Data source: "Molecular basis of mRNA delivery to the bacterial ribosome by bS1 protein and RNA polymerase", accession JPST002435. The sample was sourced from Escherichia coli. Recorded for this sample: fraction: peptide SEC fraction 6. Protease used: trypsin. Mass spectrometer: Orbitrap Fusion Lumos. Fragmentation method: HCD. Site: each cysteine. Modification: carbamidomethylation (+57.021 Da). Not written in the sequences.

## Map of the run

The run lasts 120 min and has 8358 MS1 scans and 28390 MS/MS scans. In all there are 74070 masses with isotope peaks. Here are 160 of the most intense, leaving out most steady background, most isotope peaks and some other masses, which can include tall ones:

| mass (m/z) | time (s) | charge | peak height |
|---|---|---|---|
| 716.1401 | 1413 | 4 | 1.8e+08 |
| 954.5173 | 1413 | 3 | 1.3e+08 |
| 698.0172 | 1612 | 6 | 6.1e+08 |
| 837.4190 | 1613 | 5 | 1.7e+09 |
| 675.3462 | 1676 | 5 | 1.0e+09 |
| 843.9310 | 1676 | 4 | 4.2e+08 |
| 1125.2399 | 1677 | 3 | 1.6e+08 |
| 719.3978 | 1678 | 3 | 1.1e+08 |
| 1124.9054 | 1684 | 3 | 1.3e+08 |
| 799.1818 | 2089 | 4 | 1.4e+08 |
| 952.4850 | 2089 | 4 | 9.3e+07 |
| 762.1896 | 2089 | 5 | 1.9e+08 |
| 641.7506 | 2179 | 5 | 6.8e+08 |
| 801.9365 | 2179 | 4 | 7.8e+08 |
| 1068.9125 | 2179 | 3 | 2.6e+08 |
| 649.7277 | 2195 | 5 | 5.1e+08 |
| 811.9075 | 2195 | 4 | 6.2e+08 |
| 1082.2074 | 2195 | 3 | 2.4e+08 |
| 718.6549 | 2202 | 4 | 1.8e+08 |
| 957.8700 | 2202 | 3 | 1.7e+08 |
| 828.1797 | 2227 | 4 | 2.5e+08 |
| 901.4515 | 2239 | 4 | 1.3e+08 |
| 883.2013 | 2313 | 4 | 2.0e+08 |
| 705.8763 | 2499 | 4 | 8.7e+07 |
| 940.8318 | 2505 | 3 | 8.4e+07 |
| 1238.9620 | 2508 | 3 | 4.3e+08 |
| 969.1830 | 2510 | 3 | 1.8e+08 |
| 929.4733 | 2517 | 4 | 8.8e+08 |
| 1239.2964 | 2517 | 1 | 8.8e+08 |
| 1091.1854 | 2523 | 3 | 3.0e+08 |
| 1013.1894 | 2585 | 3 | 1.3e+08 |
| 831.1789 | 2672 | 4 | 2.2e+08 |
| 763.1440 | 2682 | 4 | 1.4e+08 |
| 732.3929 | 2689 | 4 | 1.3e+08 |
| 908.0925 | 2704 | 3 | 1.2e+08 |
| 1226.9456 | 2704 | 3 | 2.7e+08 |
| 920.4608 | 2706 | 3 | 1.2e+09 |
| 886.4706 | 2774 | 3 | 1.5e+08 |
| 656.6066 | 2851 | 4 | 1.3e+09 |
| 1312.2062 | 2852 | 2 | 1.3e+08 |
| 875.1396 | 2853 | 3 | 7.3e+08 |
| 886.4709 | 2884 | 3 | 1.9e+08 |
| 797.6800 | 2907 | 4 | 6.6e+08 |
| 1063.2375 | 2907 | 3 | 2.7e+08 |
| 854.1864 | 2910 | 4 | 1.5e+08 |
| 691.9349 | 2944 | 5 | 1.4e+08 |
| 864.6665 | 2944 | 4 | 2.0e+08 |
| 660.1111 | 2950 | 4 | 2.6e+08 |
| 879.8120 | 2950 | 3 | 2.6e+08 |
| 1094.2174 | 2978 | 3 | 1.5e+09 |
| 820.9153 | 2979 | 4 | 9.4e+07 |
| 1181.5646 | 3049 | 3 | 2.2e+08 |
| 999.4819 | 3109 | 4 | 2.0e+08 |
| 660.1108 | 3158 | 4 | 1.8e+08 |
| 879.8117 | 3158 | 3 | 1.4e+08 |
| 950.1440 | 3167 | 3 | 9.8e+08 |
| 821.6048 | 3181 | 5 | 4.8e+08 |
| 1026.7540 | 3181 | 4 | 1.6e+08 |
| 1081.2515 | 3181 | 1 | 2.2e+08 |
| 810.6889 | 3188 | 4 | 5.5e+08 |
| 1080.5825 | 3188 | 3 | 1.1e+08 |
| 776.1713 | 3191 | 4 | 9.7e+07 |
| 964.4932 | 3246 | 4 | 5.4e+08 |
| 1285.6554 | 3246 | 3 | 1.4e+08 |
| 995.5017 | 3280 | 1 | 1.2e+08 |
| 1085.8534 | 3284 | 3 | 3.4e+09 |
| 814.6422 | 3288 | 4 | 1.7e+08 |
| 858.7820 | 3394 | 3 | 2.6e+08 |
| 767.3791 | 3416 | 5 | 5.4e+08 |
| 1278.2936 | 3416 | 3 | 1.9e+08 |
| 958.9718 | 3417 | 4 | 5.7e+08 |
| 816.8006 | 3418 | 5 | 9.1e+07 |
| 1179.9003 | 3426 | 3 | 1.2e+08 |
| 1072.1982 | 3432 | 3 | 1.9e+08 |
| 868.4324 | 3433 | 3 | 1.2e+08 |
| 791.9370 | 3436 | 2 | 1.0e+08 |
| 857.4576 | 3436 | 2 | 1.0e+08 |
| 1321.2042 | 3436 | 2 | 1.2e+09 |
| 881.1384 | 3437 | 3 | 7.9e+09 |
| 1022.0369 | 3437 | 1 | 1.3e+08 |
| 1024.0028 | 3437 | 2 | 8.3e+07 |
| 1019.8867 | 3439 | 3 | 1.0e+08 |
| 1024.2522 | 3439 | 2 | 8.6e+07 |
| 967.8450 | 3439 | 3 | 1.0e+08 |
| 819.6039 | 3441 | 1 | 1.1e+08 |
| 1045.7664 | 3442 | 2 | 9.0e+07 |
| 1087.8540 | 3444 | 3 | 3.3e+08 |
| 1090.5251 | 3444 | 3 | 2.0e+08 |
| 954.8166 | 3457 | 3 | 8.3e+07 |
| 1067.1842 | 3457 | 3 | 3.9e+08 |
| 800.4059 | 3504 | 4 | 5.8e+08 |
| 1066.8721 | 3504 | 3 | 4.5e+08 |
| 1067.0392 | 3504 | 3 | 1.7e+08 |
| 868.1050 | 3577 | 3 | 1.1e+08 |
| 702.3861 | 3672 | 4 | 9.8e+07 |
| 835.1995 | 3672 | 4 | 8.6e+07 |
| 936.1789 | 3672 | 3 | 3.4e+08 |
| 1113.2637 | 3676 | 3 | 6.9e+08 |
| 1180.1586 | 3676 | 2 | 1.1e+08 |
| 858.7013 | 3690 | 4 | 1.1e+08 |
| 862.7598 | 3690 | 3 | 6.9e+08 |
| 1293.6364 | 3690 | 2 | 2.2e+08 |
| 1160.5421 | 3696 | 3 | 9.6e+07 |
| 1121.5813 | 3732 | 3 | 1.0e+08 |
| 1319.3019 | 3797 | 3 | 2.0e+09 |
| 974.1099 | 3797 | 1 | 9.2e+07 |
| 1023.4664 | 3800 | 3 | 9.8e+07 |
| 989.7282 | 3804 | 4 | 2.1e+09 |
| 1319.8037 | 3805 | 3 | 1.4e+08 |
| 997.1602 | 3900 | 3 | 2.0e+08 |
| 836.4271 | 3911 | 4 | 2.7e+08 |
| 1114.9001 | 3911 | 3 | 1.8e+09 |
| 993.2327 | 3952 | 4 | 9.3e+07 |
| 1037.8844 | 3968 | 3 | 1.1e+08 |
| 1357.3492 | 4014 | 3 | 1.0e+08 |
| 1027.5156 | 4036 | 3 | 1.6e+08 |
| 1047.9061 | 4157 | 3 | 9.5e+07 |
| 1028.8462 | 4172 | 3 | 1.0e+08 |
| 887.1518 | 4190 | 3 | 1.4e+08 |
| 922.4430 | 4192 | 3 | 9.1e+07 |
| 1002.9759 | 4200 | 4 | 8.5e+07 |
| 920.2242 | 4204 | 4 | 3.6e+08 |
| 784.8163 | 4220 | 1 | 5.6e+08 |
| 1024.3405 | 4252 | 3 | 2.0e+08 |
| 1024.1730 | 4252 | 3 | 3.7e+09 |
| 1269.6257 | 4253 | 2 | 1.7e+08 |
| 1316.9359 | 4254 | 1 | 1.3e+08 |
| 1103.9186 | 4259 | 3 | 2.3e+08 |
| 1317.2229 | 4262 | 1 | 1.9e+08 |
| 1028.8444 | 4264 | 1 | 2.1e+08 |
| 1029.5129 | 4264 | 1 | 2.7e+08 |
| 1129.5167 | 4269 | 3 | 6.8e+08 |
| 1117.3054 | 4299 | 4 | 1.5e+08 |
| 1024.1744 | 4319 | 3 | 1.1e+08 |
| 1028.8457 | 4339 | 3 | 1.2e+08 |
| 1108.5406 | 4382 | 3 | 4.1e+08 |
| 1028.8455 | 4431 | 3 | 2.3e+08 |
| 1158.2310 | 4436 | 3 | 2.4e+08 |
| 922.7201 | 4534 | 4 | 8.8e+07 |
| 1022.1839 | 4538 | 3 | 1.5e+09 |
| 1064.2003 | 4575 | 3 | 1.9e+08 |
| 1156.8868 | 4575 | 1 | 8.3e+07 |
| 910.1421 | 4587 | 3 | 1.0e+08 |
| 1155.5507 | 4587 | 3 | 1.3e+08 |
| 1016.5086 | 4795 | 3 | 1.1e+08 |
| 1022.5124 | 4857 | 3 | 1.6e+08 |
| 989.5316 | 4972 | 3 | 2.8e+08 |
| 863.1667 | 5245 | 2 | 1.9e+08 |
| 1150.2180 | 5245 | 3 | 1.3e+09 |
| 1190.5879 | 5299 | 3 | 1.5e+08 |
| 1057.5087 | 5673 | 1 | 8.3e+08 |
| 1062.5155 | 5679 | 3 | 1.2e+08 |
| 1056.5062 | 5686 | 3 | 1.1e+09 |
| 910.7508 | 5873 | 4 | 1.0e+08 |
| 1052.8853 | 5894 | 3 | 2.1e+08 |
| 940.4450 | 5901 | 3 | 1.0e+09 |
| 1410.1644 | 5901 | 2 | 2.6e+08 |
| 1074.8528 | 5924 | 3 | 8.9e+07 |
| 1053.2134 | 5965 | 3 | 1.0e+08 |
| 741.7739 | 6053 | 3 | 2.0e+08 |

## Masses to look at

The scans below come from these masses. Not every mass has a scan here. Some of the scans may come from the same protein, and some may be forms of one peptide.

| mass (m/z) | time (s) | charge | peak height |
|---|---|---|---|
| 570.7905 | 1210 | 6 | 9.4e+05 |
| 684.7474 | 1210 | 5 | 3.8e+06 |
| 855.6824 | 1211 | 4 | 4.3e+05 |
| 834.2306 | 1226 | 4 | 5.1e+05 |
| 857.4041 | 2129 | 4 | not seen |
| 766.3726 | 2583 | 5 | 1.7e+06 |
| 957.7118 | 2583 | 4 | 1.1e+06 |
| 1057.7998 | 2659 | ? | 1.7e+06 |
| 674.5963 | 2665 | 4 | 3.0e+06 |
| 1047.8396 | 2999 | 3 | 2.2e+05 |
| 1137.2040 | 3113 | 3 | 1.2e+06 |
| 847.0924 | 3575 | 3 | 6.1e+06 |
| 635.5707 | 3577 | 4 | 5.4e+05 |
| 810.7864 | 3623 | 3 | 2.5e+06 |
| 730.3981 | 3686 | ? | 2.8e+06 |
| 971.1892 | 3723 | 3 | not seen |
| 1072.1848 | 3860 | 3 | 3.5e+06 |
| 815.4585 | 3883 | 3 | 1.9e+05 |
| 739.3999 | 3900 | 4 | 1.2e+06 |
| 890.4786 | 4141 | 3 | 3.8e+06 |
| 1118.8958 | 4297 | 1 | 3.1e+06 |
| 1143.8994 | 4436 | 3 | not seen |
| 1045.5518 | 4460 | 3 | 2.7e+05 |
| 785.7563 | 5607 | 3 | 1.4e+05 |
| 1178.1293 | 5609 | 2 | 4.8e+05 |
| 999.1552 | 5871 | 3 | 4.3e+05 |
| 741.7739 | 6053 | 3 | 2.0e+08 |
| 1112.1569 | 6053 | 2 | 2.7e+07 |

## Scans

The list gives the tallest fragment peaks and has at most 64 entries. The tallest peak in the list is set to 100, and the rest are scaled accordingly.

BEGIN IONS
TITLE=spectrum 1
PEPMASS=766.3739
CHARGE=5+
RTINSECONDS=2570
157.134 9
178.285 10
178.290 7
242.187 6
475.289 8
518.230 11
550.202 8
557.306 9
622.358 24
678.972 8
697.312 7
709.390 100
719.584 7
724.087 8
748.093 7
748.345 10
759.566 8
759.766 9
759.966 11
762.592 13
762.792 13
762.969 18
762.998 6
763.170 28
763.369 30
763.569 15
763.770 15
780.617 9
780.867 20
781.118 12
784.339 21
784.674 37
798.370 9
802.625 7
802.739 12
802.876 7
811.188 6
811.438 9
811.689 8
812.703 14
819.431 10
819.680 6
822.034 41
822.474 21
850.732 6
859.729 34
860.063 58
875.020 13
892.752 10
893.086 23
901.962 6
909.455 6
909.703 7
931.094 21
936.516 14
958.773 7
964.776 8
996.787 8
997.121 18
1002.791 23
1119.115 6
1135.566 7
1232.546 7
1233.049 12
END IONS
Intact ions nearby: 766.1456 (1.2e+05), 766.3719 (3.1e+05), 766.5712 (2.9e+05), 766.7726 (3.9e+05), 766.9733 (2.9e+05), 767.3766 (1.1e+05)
Matched peaks: 475.289 y4, 622.358 y5 +F, 709.390 y6 +S, 822.474 y7 +I, 936.516 y8 +N, 697.312 b11^2+, 784.339 b19^3+, 1232.546 b20^2+ +L, 822.034 b20^3+, 859.729 b21^3+ +I, 892.752 b22^3+ +V, 931.094 b23^3+ +D, 964.776 b24^3+ +T, 1002.791 b25^3+ +N, 242.187 y2-18, 1135.566 y10-17, 762.969 prec-17^5+, 763.170 prec-17^5+ isotope, 763.369 prec-17^5+ 2nd isotope, 763.569 prec-17^5+ 3rd isotope, 784.674 b19^3+ isotope, 860.063 b21^3+ isotope, 893.086 b22^3+ isotope, 1233.049 b20^2+ isotope
Sequences that fit:
  VYRNDYDQTHTPMFHQMEGLIVDTNISFTNLK, probability 90%

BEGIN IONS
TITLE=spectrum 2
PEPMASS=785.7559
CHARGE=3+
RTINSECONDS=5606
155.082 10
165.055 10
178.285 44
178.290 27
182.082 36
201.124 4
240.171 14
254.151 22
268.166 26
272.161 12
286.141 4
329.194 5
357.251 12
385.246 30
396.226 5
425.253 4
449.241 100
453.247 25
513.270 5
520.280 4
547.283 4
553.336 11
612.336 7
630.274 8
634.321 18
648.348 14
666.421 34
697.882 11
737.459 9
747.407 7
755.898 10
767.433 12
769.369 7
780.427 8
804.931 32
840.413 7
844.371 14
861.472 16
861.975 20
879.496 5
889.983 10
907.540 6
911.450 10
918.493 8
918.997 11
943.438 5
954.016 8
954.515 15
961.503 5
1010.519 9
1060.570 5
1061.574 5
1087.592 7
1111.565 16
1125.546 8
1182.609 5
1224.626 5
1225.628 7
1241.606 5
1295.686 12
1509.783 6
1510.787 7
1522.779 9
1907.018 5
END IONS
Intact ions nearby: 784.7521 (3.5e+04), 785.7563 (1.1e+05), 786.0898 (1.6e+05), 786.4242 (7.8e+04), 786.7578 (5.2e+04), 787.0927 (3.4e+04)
Matched peaks: 182.082 y1 +Y, 449.241 y4 +PGI, 520.280 y5 +A, 634.321 y7 +GG, 747.407 y8 +L, 961.503 y10 +DV, 1060.570 y11 +V, 201.124 b2 +VT, 272.161 b3 +A, 385.246 b4 +L, 553.336 b6 +PA, 666.421 b7 +I, 737.459 b8 +A, 1111.565 b12, 1295.686 b14 +LA, 1509.783 b16 +VD, 1907.018 b21, 254.151 b3-18, 357.251 a4, 155.082 PG internal, 268.166 PGI internal, 286.141 AVD internal, 1061.574 y11 isotope, 1510.787 b16 isotope
Sequences that fit:
  VTALPAIADDSGLAVDVLGGAPGIY, probability 99%

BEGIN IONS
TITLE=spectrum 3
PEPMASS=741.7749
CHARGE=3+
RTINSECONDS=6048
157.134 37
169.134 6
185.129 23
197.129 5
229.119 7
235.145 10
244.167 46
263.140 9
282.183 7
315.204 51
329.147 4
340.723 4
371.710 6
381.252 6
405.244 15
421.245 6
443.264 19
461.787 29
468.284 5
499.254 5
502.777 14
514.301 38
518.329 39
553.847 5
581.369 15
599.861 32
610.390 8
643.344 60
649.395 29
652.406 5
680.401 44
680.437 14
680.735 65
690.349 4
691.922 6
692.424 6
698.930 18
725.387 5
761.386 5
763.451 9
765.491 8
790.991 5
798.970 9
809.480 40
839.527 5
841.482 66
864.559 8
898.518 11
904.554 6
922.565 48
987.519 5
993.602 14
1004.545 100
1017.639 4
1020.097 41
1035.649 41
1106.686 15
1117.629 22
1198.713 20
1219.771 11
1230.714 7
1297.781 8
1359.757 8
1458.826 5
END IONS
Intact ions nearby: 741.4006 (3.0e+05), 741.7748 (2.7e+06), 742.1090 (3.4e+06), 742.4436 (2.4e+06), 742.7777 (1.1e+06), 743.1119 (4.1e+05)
Matched peaks: 244.167 y2 +PK, 315.204 y3 +A, 443.264 y4 +Q, 514.301 y5 +A, 643.344 y6 +E, 371.710 y7^2+ +V, 841.482 y8 +V, 421.245 y8^2+, 1004.545 y9 +Y, 502.777 y9^2+, 1117.629 y10 +I, 1230.714 y11 +L, 1359.757 y12 +E, 1458.826 y13 +V, 1020.097 y19^2+, 680.401 y19^3+, 185.129 b2 +AL, 282.183 b3 +P, 381.252 b4 +V, 652.406 b7 +GTL, 765.491 b8 +L, 864.559 b9 +V, 993.602 b10 +E, 1106.686 b11 +L, 1219.771 b12 +I, 725.387 y7-17, 987.519 y9-17, 157.134 a2, 169.134 PV-28 internal, 197.129 PV internal, 229.119 VE internal, 235.145 YV-28 internal, 263.140 YV internal, 329.147 EAQ internal, 468.284 PVGTL internal, 581.369 PVGTLL internal, 680.735 y19^3+ isotope
Sequences that fit:
  ALPVGTLLVELIYVVEAQAPK, probability 99%

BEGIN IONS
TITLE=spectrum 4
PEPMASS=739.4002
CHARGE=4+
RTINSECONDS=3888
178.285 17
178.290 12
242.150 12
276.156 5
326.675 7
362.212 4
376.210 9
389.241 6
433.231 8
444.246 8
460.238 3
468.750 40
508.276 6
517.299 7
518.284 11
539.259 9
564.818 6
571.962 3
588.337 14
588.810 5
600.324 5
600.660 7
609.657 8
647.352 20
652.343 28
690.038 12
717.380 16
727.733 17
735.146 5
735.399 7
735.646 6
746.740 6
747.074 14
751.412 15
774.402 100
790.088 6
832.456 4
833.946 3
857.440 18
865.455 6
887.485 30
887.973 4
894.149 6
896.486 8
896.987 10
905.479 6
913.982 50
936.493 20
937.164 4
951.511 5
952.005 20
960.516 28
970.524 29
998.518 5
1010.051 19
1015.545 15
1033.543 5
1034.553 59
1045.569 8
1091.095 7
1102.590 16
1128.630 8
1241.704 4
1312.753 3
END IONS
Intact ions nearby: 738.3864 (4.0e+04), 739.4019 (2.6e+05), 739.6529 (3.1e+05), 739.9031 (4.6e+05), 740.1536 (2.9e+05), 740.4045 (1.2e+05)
Matched peaks: 276.156 y2 +EK, 389.241 y3 +I, 517.299 y4 +Q, 588.337 y5 +A, 717.380 y6 +E, 774.402 y7 +G, 887.485 y8 +L, 444.246 y8^2+, 1015.545 y9 +Q, 508.276 y9^2+, 1128.630 y10 +L, 564.818 y10^2+, 1241.704 y11 +I, 1312.753 y12 +A, 832.456 y15^2+ +DVH, 896.486 y16^2+ +Q, 960.516 y17^2+ +Q, 1010.051 y18^2+ +V, 1045.569 y19^2+ +A, 1102.590 y20^2+ +N, 735.399 y20^3+, 539.259 b5, 652.343 b6 +L, 326.675 b6^2+, 751.412 b7 +V, 376.210 b7^2+, 865.455 b8 +N, 433.231 b8^2+, 936.493 b9 +A, 468.750 b9^2+, 518.284 b10^2+ +V, 857.440 b16^2+, 571.962 b16^3+, 913.982 b17^2+ +I, 609.657 b17^3+, 970.524 b18^2+ +L, 647.352 b18^3+, 1034.553 b19^2+ +Q, 690.038 b19^3+, 1091.095 b20^2+ +L, 727.733 b20^3+, 746.740 b21^3+ +G, 998.518 y9-17, 887.973 y16-17^2+, 951.511 y17-18^2+, 952.005 y17-17^2+, 460.238 b9-17^2+, 735.146 prec-17^4+, 242.150 LQ internal, 747.074 b21^3+ isotope, 896.987 y16^2+ isotope
Sequences that fit:
  HTGSK[Formyl]LVNAVQQDVHAILQLGEAQIEK, probability 70%
  HTGS[Formyl]KLVNAVQQDVHAILQLGEAQIEK, probability 15%
Positional isomers that this scan does not fully resolve.

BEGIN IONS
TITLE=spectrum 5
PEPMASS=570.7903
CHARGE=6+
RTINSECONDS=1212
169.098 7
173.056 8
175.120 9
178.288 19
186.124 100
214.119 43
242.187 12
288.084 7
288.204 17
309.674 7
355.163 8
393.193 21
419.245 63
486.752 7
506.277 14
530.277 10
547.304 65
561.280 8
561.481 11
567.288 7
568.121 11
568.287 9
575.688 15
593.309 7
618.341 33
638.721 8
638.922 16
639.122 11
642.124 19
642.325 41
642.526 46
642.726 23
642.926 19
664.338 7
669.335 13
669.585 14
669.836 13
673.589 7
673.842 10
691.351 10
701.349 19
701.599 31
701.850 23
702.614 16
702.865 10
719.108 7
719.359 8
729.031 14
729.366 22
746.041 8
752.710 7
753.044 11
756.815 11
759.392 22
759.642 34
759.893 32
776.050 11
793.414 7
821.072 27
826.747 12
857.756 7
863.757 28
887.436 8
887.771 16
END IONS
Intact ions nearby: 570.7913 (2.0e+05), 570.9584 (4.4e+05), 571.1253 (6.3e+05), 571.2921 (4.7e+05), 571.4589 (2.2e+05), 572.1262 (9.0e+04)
Matched peaks: 175.120 y1 +R, 288.204 y2 +I, 419.245 y3 +M, 547.304 y4 +Q, 618.341 y5 +A, 309.674 y5^2+, 486.752 y8^2+ +PEQ, 793.414 y21^3+, 214.119 b2 +NV, 530.277 y4-17, 186.124 a2, 288.084 GDD internal, 355.163 PEQ internal
Sequences that fit:
  NVGDDLNEGKPTLPLLHAMHHGTPEQAQMIR, probability 90%

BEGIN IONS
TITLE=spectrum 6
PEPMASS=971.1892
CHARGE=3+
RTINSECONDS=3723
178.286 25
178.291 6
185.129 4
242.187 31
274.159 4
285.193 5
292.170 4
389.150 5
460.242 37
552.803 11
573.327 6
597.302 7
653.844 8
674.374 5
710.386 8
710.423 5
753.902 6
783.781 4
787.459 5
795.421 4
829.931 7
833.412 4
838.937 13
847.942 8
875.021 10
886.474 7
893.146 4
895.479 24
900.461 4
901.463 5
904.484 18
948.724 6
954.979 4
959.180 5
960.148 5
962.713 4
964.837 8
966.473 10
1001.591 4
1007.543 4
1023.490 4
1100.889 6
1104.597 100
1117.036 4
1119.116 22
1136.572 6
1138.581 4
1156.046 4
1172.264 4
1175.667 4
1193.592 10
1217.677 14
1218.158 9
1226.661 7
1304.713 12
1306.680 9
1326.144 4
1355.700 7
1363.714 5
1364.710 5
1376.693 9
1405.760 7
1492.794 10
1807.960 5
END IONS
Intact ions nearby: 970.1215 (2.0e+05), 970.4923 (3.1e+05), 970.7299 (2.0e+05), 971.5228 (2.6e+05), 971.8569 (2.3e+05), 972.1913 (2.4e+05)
Matched peaks: 460.242 y4, 573.327 y5 +L, 674.374 y6 +T, 787.459 y7 +L, 1007.543 y9 +GY, 1104.597 y10 +P, 552.803 y10^2+, 1217.677 y11 +L, 1304.713 y12 +S, 1405.760 y13 +T, 1492.794 y14 +S, 1023.490 b10, 1136.572 b11 +L, 1193.592 b12 +G, 597.302 b12^2+, 1306.680 b13 +L, 653.844 b13^2+, 710.386 b14^2+ +L, 753.902 b15^2+ +S, 847.942 b17^2+ +TS, 1807.960 b18 +L, 904.484 b18^2+, 1226.661 b24^2+, 795.421 b16-18^2+, 838.937 b17-18^2+, 895.479 b18-18^2+, 1218.158 b24-17^2+
Sequences that fit:
  GHSNIQGLTDLGLLSTSLPGYLTLPSEK, probability 99%

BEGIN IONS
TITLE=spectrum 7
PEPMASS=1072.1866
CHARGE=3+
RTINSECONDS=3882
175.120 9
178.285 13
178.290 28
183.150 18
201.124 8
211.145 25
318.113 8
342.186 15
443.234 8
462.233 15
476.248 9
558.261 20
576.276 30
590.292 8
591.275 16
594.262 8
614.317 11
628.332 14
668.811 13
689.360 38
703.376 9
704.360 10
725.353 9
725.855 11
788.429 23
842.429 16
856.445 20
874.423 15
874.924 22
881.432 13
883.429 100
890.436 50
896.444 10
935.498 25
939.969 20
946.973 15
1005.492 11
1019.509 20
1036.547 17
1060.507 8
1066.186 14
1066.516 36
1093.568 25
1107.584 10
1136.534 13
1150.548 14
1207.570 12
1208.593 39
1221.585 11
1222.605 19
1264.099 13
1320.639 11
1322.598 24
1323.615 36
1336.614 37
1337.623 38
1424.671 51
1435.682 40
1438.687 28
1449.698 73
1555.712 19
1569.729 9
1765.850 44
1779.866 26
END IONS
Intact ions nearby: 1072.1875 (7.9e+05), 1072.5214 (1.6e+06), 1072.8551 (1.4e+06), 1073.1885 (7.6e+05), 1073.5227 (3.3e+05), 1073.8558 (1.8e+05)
Matched peaks: 175.120 y1 +R, 1060.507 y19^2+, 1337.623 y23^2+, 1093.568 b8, 1208.593 b9 +D, 1424.671 b11 +TD
Sequences that fit:
  WPVRVYYEDTDAGGVVYHASYVAFYER at M+2, probability 45%
  PAHHTWRSYAMFLLDVMPERTAEHYR, probability 5%
The fragments do not clearly separate these candidates.

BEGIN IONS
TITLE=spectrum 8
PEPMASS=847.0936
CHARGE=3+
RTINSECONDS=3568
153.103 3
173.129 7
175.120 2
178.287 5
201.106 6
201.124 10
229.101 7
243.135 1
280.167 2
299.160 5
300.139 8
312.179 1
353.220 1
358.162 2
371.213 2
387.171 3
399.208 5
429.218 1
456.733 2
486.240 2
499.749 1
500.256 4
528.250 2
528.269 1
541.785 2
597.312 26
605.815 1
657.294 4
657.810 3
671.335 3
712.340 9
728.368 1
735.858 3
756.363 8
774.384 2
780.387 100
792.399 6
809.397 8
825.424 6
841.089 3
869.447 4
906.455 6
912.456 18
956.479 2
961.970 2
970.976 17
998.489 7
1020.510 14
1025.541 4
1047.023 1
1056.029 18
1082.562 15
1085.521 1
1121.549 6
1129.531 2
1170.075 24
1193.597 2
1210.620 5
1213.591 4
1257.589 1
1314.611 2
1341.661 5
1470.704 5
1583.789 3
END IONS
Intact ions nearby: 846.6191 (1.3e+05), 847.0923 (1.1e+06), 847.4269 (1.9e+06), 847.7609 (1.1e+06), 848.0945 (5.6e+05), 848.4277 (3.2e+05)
Matched peaks: 175.120 y1 +R, 312.179 y2 +H, 399.208 y3 +S, 597.312 y5 +PT, 299.160 y5^2+, 712.340 y6 +D, 825.424 y7 +L, 912.456 y8 +S, 456.733 y8^2+, 1025.541 y9 +L, 1082.562 y10 +G, 541.785 y10^2+, 1210.620 y11 +Q, 605.815 y11^2+, 1341.661 y12 +M, 671.335 y12^2+, 1470.704 y13 +E, 735.858 y13^2+, 1583.789 y14 +I, 792.399 y14^2+, 906.455 y16^2+ +EV, 970.976 y17^2+ +E, 1020.510 y18^2+ +V, 1056.029 y19^2+ +A, 1121.549 y20^2+ +M, 1170.075 y21^2+ +P, 780.387 y21^3+, 1213.591 y22^2+ +S, 809.397 y22^3+, 201.124 b2 +IS, 429.218 b4 +PM, 500.256 b5 +A, 728.368 b7 +VE, 956.479 b9 +EV, 1193.597 y11-17, 961.970 y17-18^2+, 1047.023 y19-18^2+, 280.167 b3-18, 173.129 a2, 841.089 prec-18^3+, 201.106 PM-28 internal, 229.101 PM internal, 243.135 IE internal, 300.139 PMA internal, 358.162 VEE internal, 387.171 SPMA internal, 528.250 PMAVE internal, 657.294 PMAVEE internal
Sequences that fit:
  ISPMAVEEVIEMQGLSLDPTSHR, probability 99%

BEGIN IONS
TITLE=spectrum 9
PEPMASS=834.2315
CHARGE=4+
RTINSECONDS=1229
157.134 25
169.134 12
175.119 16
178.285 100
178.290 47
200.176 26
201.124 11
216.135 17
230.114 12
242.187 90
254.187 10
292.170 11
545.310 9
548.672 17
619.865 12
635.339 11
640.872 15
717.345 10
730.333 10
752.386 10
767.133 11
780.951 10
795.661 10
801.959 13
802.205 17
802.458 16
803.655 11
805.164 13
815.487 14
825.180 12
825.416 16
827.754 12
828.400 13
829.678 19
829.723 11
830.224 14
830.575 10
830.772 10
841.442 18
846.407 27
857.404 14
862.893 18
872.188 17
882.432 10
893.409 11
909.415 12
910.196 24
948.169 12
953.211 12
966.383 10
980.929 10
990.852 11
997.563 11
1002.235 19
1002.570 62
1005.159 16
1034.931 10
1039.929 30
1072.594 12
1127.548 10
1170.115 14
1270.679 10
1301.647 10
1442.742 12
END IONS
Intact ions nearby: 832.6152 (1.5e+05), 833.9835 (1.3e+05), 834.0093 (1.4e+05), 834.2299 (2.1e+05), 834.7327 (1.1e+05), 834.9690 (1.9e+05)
Matched peaks: no assignments
Sequences that fit: no confident match

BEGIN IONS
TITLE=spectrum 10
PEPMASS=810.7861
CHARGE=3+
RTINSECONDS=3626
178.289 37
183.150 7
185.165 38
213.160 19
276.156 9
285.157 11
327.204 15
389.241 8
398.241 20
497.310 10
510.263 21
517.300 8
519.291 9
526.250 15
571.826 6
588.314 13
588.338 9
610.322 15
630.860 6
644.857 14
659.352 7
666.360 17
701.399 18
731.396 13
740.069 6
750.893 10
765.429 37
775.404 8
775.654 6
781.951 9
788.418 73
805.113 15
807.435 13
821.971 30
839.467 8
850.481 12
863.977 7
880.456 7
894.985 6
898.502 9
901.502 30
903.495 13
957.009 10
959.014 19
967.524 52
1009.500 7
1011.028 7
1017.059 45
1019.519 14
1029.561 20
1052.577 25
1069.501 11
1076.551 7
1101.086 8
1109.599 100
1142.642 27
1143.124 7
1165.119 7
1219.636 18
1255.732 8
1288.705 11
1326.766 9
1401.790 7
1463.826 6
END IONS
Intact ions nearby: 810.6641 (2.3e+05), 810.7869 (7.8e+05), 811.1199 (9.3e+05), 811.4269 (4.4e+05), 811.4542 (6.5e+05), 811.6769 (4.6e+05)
Matched peaks: 276.156 y2 +EK, 389.241 y3 +I, 517.300 y4 +Q, 588.338 y5 +A, 731.396 y6 +E[Methyl], 788.418 y7 +G, 901.502 y8 +L, 1029.561 y9 +Q, 1142.642 y10 +L, 571.826 y10^2+, 1255.732 y11 +I, 1326.766 y12 +A, 1463.826 y13 +H, 781.951 y14^2+ +V, 839.467 y15^2+ +D, 903.495 y16^2+ +Q, 1017.059 y18^2+ +VQ, 1052.577 y19^2+ +A, 1109.599 y20^2+ +N, 740.069 y20^3+, 213.160 b2 +LV, 327.204 b3 +N, 398.241 b4 +A, 497.310 b5 +V, 967.524 b9, 588.314 b11^2+ +HA, 1288.705 b12 +I, 644.857 b12^2+, 1401.790 b13 +L, 701.399 b13^2+, 765.429 b14^2+ +Q, 821.971 b15^2+ +L, 850.481 b16^2+ +G, 894.985 y16-17^2+, 959.014 y17-17^2+, 1101.086 y20-17^2+, 185.165 a2, 805.113 prec-17^3+, 285.157 VNA internal
Sequences that fit:
  LVNAVQQDVHAILQLGE[Methyl]AQIEK, probability 90%

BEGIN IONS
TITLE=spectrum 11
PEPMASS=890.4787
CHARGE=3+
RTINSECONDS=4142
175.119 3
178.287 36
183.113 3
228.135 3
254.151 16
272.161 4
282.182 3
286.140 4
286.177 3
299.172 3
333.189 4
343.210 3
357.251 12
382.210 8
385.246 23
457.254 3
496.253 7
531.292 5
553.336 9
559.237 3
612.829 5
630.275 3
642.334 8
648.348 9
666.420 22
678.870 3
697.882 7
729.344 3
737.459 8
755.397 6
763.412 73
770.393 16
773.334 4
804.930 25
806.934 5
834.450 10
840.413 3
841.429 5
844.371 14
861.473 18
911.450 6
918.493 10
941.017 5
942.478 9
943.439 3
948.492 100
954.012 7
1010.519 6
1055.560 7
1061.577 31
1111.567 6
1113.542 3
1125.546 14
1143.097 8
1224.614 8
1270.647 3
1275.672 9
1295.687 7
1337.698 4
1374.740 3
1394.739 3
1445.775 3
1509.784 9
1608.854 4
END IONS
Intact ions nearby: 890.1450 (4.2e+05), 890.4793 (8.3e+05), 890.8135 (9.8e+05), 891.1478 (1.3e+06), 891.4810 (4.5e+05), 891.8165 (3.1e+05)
Against scan 2, this peptide measures about 314.17 Da heavier. Recurring here: that scan's b3, b4, b6, b7, b8, b12, b14 and b16. Moved by the same mass: that scan's y1 to 496.253 (y4 here), y4 to 763.412 (y7 here), y5 to 834.450 (y8 here), y7 to 948.492 (y10 here), y8 to 1061.577 (y11 here).
Matched peaks: 175.119 y1 +R, 333.189 y3 +SA, 496.253 y4 +Y, 763.412 y7 +PGI, 382.210 y7^2+, 834.450 y8 +A, 948.492 y10 +GG, 1061.577 y11 +L, 531.292 y11^2+, 1275.672 y13 +DV, 1374.740 y14 +V, 1445.775 y15 +A, 1143.097 y24^2+, 272.161 b3 +VTA, 385.246 b4 +L, 553.336 b6 +PA, 666.420 b7 +I, 737.459 b8 +A, 1111.567 b12, 1295.687 b14 +LA, 1509.784 b16 +VD, 1608.854 b17 +V, 648.348 y6-18, 678.870 y14-18^2+, 183.113 b2-18, 254.151 b3-18, 357.251 a4, 228.135 LGG internal, 282.182 ALP internal, 286.140 AVD internal, 286.177 TAL internal, 299.172 LGGA internal
Sequences that fit:
  VTALPAIADDSGLAVDVLGGAPGIYSAR, probability 99%

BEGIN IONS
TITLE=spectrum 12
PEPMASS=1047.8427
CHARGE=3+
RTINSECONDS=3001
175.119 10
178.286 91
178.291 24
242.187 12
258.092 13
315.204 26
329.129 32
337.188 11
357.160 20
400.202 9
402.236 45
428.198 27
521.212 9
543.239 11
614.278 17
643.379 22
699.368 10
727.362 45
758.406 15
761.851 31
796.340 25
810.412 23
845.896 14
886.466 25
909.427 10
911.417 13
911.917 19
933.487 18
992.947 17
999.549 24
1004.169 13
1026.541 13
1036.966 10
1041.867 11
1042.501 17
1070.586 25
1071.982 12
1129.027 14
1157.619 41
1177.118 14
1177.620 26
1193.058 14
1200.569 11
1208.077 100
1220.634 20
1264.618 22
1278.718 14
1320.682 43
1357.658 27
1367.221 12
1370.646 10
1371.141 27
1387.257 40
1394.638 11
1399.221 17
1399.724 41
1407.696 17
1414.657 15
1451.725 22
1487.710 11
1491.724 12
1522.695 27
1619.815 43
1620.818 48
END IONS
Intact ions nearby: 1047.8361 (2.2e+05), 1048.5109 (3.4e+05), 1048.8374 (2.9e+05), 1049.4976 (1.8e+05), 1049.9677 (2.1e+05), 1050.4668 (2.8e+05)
Matched peaks: 315.204 y3 +PAK, 402.236 y4 +S, 643.379 y7 +AGI, 758.406 y8 +D, 886.466 y9 +Q, 999.549 y10 +L, 1070.586 y11 +A, 1157.619 y12 +S, 1320.682 y13 +Y, 1451.725 y14 +M, 1619.815 y16 +PA, 810.412 y16^2+, 1208.077 y23^2+, 1264.618 y24^2+ +L, 1357.658 y25^2+ +W, 329.129 b3 +APC, 428.198 b4 +V, 614.278 b5 +W, 727.362 b6 +L, 1394.638 b12, 1522.695 b13 +Q, 761.851 b13^2+, 845.896 b15^2+ +PA, 911.417 b16^2+ +M, 992.947 b17^2+ +Y, 1071.982 b19^2+ +SA, 1370.646 b25^2+, 400.202 a4, 699.368 a6, 258.092 PC internal, 357.160 PCV internal, 521.212 PGNHD internal, 543.239 PCVW internal, 911.917 b16^2+ isotope, 1371.141 b25^2+ isotope, 1620.818 y16 isotope
Sequences that fit:
  APCVWLPGNHDFQPAMYSALQDAGISPAK, probability 99%

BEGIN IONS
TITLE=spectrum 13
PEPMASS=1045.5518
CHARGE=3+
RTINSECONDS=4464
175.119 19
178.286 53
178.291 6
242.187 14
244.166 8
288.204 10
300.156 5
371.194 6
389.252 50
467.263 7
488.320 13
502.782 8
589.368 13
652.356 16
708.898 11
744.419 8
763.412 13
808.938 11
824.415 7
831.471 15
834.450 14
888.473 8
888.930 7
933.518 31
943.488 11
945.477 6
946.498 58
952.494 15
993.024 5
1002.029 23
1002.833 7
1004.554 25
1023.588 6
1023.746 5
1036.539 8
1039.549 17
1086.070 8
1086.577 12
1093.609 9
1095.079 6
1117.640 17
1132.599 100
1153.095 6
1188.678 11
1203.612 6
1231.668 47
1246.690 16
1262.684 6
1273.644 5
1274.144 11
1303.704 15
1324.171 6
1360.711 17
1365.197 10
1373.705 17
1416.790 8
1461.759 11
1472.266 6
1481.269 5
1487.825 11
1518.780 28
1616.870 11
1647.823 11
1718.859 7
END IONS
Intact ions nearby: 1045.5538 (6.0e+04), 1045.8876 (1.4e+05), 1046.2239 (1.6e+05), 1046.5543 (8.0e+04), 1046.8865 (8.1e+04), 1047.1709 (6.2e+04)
Matched peaks: 175.119 y1 +R, 288.204 y2 +L, 389.252 y3 +T, 488.320 y4 +V, 589.368 y5 +T, 831.471 y7 +NQ, 946.498 y8 +D, 1132.599 y10 +SV, 1231.668 y11 +V, 1360.711 y12 +E, 1461.759 y13 +T, 1518.780 y14 +G, 1647.823 y15 +E, 824.415 y15^2+, 1718.859 y16 +A, 763.412 b7, 834.450 b8 +A, 933.518 b9 +V, 467.263 b9^2+, 1004.554 b10 +A, 502.782 b10^2+, 1117.640 b11 +L, 1188.678 b12 +A, 1303.704 b13 +D, 652.356 b13^2+, 1416.790 b14 +L, 708.898 b14^2+, 1487.825 b15 +A, 744.419 b15^2+, 1616.870 b16 +E, 808.938 b16^2+, 952.494 b19^2+ +GTE, 1002.029 b20^2+ +V, 1095.079 b22^2+ +SV, 1273.644 b25^2+ +DNQ, 1324.171 b26^2+ +T, 1373.705 b27^2+ +V, 943.488 b19-18^2+, 993.024 b20-18^2+, 1036.539 b21-18^2+, 1086.070 b22-18^2+, 1365.197 b27-17^2+, 1472.266 b29-17^2+, 1039.549 prec-18^3+, 300.156 ALD internal, 371.194 ALAD internal, 1086.577 b22-18^2+ isotope, 1274.144 b25^2+ isotope
Sequences that fit:
  IHALDNVAVALADLAEGTEVSVDNQTVTLR, probability 99%

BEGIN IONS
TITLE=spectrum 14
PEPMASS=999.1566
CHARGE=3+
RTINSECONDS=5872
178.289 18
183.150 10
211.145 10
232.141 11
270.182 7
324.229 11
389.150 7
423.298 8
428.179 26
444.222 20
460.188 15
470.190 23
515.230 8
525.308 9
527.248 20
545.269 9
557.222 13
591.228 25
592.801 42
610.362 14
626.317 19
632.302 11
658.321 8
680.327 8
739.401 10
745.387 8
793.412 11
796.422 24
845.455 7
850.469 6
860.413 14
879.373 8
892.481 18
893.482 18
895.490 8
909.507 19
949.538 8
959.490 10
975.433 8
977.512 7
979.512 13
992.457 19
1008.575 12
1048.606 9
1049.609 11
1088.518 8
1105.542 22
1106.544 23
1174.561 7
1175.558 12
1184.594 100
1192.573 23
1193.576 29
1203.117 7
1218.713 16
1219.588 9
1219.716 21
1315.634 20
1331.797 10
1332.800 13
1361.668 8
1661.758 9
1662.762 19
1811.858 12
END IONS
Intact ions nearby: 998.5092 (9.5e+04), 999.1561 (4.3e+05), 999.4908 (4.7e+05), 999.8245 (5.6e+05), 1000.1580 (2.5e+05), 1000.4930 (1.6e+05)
Matched peaks: 232.141 y2 +GR, 444.222 y4 +PD, 545.269 y5 +T, 632.302 y6 +S, 745.387 y7 +L, 860.413 y8 +D, 959.490 y9 +V, 1184.594 y11 +PQ, 592.801 y11^2+, 1315.634 y12 +M, 658.321 y12^2+, 1203.117 y22^2+, 389.150 b3 +MEQ, 460.188 b4 +A, 591.228 b5 +M, 1219.588 b11, 1811.858 b16
Sequences that fit:
  MEQAMPLSAFLFNSLMPQVDLSTPDGR, probability 99%

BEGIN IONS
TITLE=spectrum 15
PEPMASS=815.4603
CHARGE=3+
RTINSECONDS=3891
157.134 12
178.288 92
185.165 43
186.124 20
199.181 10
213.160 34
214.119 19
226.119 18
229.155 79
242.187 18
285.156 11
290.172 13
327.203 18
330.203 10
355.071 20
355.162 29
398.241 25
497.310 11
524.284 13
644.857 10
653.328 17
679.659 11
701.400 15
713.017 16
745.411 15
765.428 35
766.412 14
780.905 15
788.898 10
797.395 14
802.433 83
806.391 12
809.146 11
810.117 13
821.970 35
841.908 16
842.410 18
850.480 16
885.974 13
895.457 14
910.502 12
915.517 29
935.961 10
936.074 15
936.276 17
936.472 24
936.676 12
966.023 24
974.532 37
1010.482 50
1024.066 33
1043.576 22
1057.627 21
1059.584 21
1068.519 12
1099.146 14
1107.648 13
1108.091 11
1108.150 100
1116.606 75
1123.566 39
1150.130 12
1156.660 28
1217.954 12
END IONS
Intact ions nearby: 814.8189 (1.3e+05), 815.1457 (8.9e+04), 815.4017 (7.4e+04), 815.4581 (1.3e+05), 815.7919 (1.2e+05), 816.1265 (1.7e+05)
Compared with scan 10, the neutral mass is about 14.02 Da heavier. Recurring here: scan 10's b3, b4, b5, b12^2+, b13^2+, b14^2+, b15^2+ and b16^2+. Shifted by that mass: scan 10's y2 to 290.172, y6 to 745.411, y7 to 802.433, y8 to 915.517, y9 to 1043.576.
Matched peaks: 290.172 y2 +E[Methyl]K, 745.411 y6, 802.433 y7 +G, 915.517 y8 +L, 1043.576 y9 +Q, 1156.660 y10 +L, 910.502 y16^2+, 974.532 y17^2+ +Q, 1024.066 y18^2+ +V, 1059.584 y19^2+ +A, 1116.606 y20^2+ +N, 213.160 b2 +LV, 327.203 b3 +N, 398.241 b4 +A, 497.310 b5 +V, 644.857 b12^2+, 701.400 b13^2+ +L, 765.428 b14^2+ +Q, 821.970 b15^2+ +L, 850.480 b16^2+ +G, 966.023 y17-17^2+, 1108.091 y20-17^2+, 185.165 a2, 186.124 VN-28 internal, 214.119 VN internal, 285.156 VNA internal
Sequences that fit:
  LVNAVQQDVHAILQLGE[Methyl]AQIE[Methyl]K, probability 85%

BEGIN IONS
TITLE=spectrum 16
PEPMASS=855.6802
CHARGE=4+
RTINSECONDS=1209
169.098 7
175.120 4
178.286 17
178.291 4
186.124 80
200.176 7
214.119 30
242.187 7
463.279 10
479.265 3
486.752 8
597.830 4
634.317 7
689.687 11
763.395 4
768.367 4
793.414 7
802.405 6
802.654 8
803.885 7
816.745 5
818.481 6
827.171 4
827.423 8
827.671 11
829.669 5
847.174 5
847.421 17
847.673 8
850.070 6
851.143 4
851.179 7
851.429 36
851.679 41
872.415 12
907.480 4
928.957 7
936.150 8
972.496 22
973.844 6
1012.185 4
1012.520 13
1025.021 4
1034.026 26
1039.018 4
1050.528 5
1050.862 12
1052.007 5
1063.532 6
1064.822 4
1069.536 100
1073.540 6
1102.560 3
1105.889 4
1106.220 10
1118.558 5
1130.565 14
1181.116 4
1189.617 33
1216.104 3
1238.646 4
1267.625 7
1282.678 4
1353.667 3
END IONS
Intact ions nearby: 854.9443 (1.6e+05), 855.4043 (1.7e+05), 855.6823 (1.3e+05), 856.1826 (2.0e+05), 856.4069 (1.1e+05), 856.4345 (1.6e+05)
The same neutral mass as scan 5, in a different charge state and at about the same time. Recurring here: that scan's b2, y1, y8^2+ and y21^3+.
Matched peaks: 175.120 y1 +R, 972.496 y8, 486.752 y8^2+, 1073.540 y9 +T, 1130.565 y10 +G, 1267.625 y11 +H, 634.317 y11^2+, 768.367 y13^2+ +MH, 803.885 y14^2+ +A, 872.415 y15^2+ +H, 928.957 y16^2+ +L, 1034.026 y18^2+ +PL, 689.687 y18^3+, 1189.617 y21^2+ +PTL, 793.414 y21^3+, 936.150 y25^3+, 973.844 y26^3+ +L, 1012.185 y27^3+ +D, 1050.528 y28^3+ +D, 1069.536 y29^3+ +G, 802.405 y29^4+, 1102.560 y30^3+ +V, 827.171 y30^4+, 214.119 b2 +NV, 1353.667 b13, 907.480 b17^2+, 816.745 b23^3+, 1025.021 y18-18^2+, 1181.116 y21-17^2+, 1216.104 b23-17^2+, 186.124 a2, 851.179 prec-18^4+, 851.429 prec-17^4+, 802.654 y29^4+ isotope, 827.423 y30^4+ isotope, 827.671 y30^4+ 2nd isotope, 851.679 prec-17^4+ isotope, 1012.520 y27^3+ isotope, 1050.862 y28^3+ isotope
Sequences that fit:
  NVGDDLNEGKPTLPLLHAMHHGTPEQAQMIR, probability 99%

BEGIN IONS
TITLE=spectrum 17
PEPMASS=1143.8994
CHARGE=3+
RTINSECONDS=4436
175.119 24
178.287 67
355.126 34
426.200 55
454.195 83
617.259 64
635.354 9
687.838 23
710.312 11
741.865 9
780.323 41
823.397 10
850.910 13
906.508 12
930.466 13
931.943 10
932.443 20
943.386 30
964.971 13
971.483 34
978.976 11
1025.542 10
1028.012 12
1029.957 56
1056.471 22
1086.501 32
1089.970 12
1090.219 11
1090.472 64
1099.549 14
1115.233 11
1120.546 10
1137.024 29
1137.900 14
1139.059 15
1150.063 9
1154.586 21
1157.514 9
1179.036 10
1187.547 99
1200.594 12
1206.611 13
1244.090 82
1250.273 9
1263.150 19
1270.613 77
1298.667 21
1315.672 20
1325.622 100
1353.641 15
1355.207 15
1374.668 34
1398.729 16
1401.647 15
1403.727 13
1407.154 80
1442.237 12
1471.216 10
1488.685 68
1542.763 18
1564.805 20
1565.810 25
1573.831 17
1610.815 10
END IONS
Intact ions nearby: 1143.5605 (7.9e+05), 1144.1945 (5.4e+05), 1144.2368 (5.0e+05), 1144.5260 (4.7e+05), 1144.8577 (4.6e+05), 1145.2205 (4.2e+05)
Matched peaks: 175.119 y1 +R, 930.466 y9, 1374.668 y13, 687.838 y13^2+, 1120.546 y21^2+, 1028.012 b18^2+, 1150.063 b20^2+ +PF
Sequences that fit:
  LEFVETVEELAAMHNLEVPFEAGSGPSQIER at M+1, probability 55%

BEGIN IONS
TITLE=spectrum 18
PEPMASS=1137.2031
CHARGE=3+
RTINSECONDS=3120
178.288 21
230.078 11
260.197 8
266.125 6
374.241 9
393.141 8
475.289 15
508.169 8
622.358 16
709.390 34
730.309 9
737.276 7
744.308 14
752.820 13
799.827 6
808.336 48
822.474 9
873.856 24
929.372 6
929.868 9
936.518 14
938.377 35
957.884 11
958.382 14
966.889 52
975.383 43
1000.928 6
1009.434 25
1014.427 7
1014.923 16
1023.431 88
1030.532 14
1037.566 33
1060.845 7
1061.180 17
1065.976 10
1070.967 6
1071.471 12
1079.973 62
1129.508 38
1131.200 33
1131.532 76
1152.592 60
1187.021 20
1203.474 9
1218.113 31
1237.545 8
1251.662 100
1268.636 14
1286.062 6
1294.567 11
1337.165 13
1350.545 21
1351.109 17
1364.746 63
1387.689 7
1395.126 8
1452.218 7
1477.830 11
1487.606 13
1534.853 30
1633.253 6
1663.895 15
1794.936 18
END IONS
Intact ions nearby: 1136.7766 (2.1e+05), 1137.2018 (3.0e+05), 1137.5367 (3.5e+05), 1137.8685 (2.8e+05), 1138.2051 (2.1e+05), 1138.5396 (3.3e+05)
Compared with scan 1, this peptide measures about 418.25 Da lighter. Recurring here: scan 1's y4, y5, y6, y7 and y8. Moved by the same mass, divided by the ion's charge: scan 1's b20^2+ to 1023.431 (b17^2+ here).
Matched peaks: 260.197 y2 +LK, 374.241 y3 +N, 475.289 y4 +T, 622.358 y5 +F, 709.390 y6 +S, 822.474 y7 +I, 936.518 y8 +N, 1037.566 y9 +T, 1152.592 y10 +D, 1251.662 y11 +V, 1364.746 y12 +I, 1477.830 y13 +L, 1534.853 y14 +G, 1663.895 y15 +E, 1794.936 y16 +M, 1030.532 y18^2+ +HQ, 1218.113 y21^2+ +PMF, 1268.636 y22^2+ +T, 1337.165 y23^2+ +H, 1387.689 y24^2+ +T, 1060.845 y27^3+ +YDQ, 230.078 b2 +ND, 393.141 b3 +Y, 508.169 b4 +D, 737.276 b6 +QT, 975.383 b8 +HT, 1203.474 b10 +PM, 1350.545 b11 +F, 1487.606 b12 +H, 744.308 b12^2+, 808.336 b13^2+ +Q, 873.856 b14^2+ +M, 938.377 b15^2+ +E, 966.889 b16^2+ +G, 1023.431 b17^2+ +L, 1079.973 b18^2+ +I, 1129.508 b19^2+ +V, 1187.021 b20^2+ +D, 1237.545 b21^2+ +T, 1294.567 b22^2+ +N, 1351.109 b23^2+ +I, 799.827 b13-17^2+, 929.372 b15-18^2+, 929.868 b15-17^2+, 957.884 b16-18^2+, 958.382 b16-17^2+, 1014.427 b17-18^2+, 1014.923 b17-17^2+, 1070.967 b18-18^2+, 1286.062 b22-17^2+, 1131.200 prec-18^3+, 1131.532 prec-17^3+, 266.125 HQ internal, 1061.180 y27^3+ isotope, 1071.471 b18-18^2+ isotope
Sequences that fit:
  NDYDQTHTPMFHQMEGLIVDTNISFTNLK, probability 99%

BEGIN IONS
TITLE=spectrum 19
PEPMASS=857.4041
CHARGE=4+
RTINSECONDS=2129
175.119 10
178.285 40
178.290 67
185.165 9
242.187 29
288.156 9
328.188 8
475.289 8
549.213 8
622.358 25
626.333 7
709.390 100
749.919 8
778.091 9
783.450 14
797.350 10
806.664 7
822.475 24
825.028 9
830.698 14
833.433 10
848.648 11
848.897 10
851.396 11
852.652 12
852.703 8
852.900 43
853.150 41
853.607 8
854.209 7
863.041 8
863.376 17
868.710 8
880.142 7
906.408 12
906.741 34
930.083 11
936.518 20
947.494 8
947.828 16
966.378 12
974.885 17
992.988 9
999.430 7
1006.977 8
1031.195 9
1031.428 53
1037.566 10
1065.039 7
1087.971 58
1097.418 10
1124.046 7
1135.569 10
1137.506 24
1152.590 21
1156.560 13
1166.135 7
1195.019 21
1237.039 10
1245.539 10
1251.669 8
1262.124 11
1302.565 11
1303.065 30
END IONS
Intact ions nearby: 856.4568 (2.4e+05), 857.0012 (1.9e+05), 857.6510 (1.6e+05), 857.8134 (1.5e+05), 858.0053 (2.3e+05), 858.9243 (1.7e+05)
Matched peaks: 475.289 y4, 622.358 y5 +F, 709.390 y6 +S, 822.475 y7 +I, 936.518 y8 +N, 1037.566 y9 +T, 1152.590 y10 +D, 1251.669 y11 +V, 626.333 y11^2+, 974.885 b16^2+, 1031.428 b17^2+ +L, 1087.971 b18^2+ +I, 1137.506 b19^2+ +V, 1195.019 b20^2+ +D, 1245.539 b21^2+ +T, 830.698 b21^3+, 1302.565 b22^2+ +N, 868.710 b22^3+, 906.408 b23^3+ +I, 242.187 y2-18, 1135.569 y10-17, 966.378 b16-17^2+, 1237.039 b21-17^2+, 852.652 prec-18^4+, 852.900 prec-17^4+, 328.188 IVD internal, 853.150 prec-17^4+ isotope, 906.741 b23^3+ isotope, 1303.065 b22^2+ isotope
Sequences that fit:
  NDYDQTHTPMFHQM[Oxidation]EGLIVDTNISFTNLK at M+1, probability 45%
  NDYDQTHTPM[Oxidation]FHQMEGLIVDTNISFTNLK at M+1, probability 40%
Positional isomers that this scan does not fully resolve.

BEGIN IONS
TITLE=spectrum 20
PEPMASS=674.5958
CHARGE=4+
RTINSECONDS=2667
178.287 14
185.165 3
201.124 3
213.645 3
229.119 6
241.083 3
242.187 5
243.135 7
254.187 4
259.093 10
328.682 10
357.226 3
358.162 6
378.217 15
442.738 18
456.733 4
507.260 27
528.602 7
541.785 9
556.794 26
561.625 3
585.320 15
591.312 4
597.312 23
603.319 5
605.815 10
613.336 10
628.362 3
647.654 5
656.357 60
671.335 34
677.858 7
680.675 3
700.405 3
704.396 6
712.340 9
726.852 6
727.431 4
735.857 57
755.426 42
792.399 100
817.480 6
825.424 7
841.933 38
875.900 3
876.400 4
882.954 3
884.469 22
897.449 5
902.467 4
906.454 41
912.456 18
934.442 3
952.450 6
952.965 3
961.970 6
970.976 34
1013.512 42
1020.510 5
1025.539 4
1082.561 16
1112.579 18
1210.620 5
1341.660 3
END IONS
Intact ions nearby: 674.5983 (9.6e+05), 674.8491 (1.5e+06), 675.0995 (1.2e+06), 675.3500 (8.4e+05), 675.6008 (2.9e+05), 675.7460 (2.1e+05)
Relative to scan 8, the neutral mass is about 156.10 Da heavier. The peaks in common include that scan's y11^2+, y12, y12^2+, y13^2+, y14^2+, y16^2+, y17^2+ and y18^2+. Shifted by that mass: that scan's b2 to 357.226 (b3 here), b4 to 585.320 (b5 here), b5 to 656.357 (b6 here), b7 to 884.469 (b8 here), b9 to 1112.579 (b10 here).
Matched peaks: 597.312 y5, 712.340 y6 +D, 825.424 y7 +L, 912.456 y8 +S, 456.733 y8^2+, 1025.539 y9 +L, 1082.561 y10 +G, 541.785 y10^2+, 1210.620 y11 +Q, 605.815 y11^2+, 1341.660 y12 +M, 671.335 y12^2+, 735.857 y13^2+ +E, 792.399 y14^2+ +I, 528.602 y14^3+, 841.933 y15^2+ +V, 561.625 y15^3+, 906.454 y16^2+ +E, 970.976 y17^2+ +E, 647.654 y17^3+, 1020.510 y18^2+ +V, 680.675 y18^3+, 357.226 b3 +RIS, 585.320 b5 +PM, 656.357 b6 +A, 328.682 b6^2+, 755.426 b7 +V, 378.217 b7^2+, 884.469 b8 +E, 442.738 b8^2+, 1013.512 b9 +E, 507.260 b9^2+, 1112.579 b10 +V, 556.794 b10^2+, 613.336 b11^2+ +I, 677.858 b12^2+ +E, 726.852 y13-18^2+, 897.449 y16-18^2+, 961.970 y17-18^2+, 628.362 a6, 727.431 a7, 201.124 IS internal, 229.119 VE internal, 241.083 EE-18 internal, 243.135 IE internal, 259.093 EE internal, 358.162 VEE internal
Sequences that fit:
  RISPMAVEEVIEMQGLSLDPTSHR, probability 99%

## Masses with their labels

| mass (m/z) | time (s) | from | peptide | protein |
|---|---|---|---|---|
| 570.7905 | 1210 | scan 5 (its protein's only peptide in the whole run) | NVGDDLNEGKPTLPLLHAMHHGTPEQAQMIR | ispB (rests on one peptide) |
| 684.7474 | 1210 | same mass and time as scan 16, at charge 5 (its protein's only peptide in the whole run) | NVGDDLNEGKPTLPLLHAMHHGTPEQAQMIR | ispB (rests on one peptide) |
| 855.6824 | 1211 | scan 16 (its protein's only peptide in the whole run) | NVGDDLNEGKPTLPLLHAMHHGTPEQAQMIR | ispB (rests on one peptide) |
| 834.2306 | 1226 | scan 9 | not assigned | - |
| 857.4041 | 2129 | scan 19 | NDYDQTHTPMFHQM[Oxidation]EGLIVDTNISFTNLK at M+1 (site uncertain) | pheS |
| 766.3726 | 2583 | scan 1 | VYRNDYDQTHTPMFHQMEGLIVDTNISFTNLK | pheS |
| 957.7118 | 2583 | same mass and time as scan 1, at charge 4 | VYRNDYDQTHTPMFHQMEGLIVDTNISFTNLK | pheS |
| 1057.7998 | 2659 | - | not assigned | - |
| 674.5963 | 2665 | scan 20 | RISPMAVEEVIEMQGLSLDPTSHR | phoB |
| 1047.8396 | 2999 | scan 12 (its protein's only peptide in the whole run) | APCVWLPGNHDFQPAMYSALQDAGISPAK | cpdA (rests on one peptide) |
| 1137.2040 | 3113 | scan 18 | NDYDQTHTPMFHQMEGLIVDTNISFTNLK | pheS |
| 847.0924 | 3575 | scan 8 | ISPMAVEEVIEMQGLSLDPTSHR | phoB |
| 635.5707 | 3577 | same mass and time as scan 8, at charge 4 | ISPMAVEEVIEMQGLSLDPTSHR | phoB |
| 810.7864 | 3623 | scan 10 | LVNAVQQDVHAILQLGE[Methyl]AQIEK | rapA |
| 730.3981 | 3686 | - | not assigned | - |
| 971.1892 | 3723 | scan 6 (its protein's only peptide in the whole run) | GHSNIQGLTDLGLLSTSLPGYLTLPSEK | fdnG (rests on one peptide) |
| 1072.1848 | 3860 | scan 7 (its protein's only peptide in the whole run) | WPVRVYYEDTDAGGVVYHASYVAFYER at M+2 (only a guess) | ybgC, if the peptide is right (rests on one peptide) |
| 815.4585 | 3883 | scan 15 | LVNAVQQDVHAILQLGE[Methyl]AQIE[Methyl]K | rapA |
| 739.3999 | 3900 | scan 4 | HTGSK[Formyl]LVNAVQQDVHAILQLGEAQIEK (site uncertain) | rapA |
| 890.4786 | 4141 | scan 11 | VTALPAIADDSGLAVDVLGGAPGIYSAR | rdgB |
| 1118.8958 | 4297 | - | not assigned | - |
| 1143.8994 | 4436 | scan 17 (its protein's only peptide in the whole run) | LEFVETVEELAAMHNLEVPFEAGSGPSQIER at M+1 (uncertain) | dnaG, if the peptide is right (rests on one peptide) |
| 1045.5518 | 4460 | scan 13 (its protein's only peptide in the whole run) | IHALDNVAVALADLAEGTEVSVDNQTVTLR | uxaA (rests on one peptide) |
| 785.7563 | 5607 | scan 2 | VTALPAIADDSGLAVDVLGGAPGIY | rdgB |
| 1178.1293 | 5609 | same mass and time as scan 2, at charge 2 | VTALPAIADDSGLAVDVLGGAPGIY | rdgB |
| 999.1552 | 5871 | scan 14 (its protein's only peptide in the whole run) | MEQAMPLSAFLFNSLMPQVDLSTPDGR | dnaG (rests on one peptide) |
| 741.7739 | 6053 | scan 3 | ALPVGTLLVELIYVVEAQAPK | rapA |
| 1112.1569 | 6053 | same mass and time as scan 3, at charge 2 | ALPVGTLLVELIYVVEAQAPK | rapA |

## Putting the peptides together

- Scans 1, 18 and 19: 2 peptides of Phenylalanine--tRNA ligase alpha subunit (pheS, P67037). These scans cover residues 193-224 of its 327 residues.
- Scans 2 and 11: 2 peptides of dITP/XTP pyrophosphatase (rdgB, P52061). These scans cover residues 60-87 of its 197 residues.
- Scans 3, 4, 10 and 15: 3 peptides of RNA polymerase-associated protein RapA (rapA, P60241). These scans cover residues 808-828 and 871-897 of its 968 residues.
- Scans 8 and 20: 2 peptides of Phosphate regulon transcriptional regulatory protein PhoB (phoB, P0AFJ6). These scans cover residues 122-145 of its 229 residues.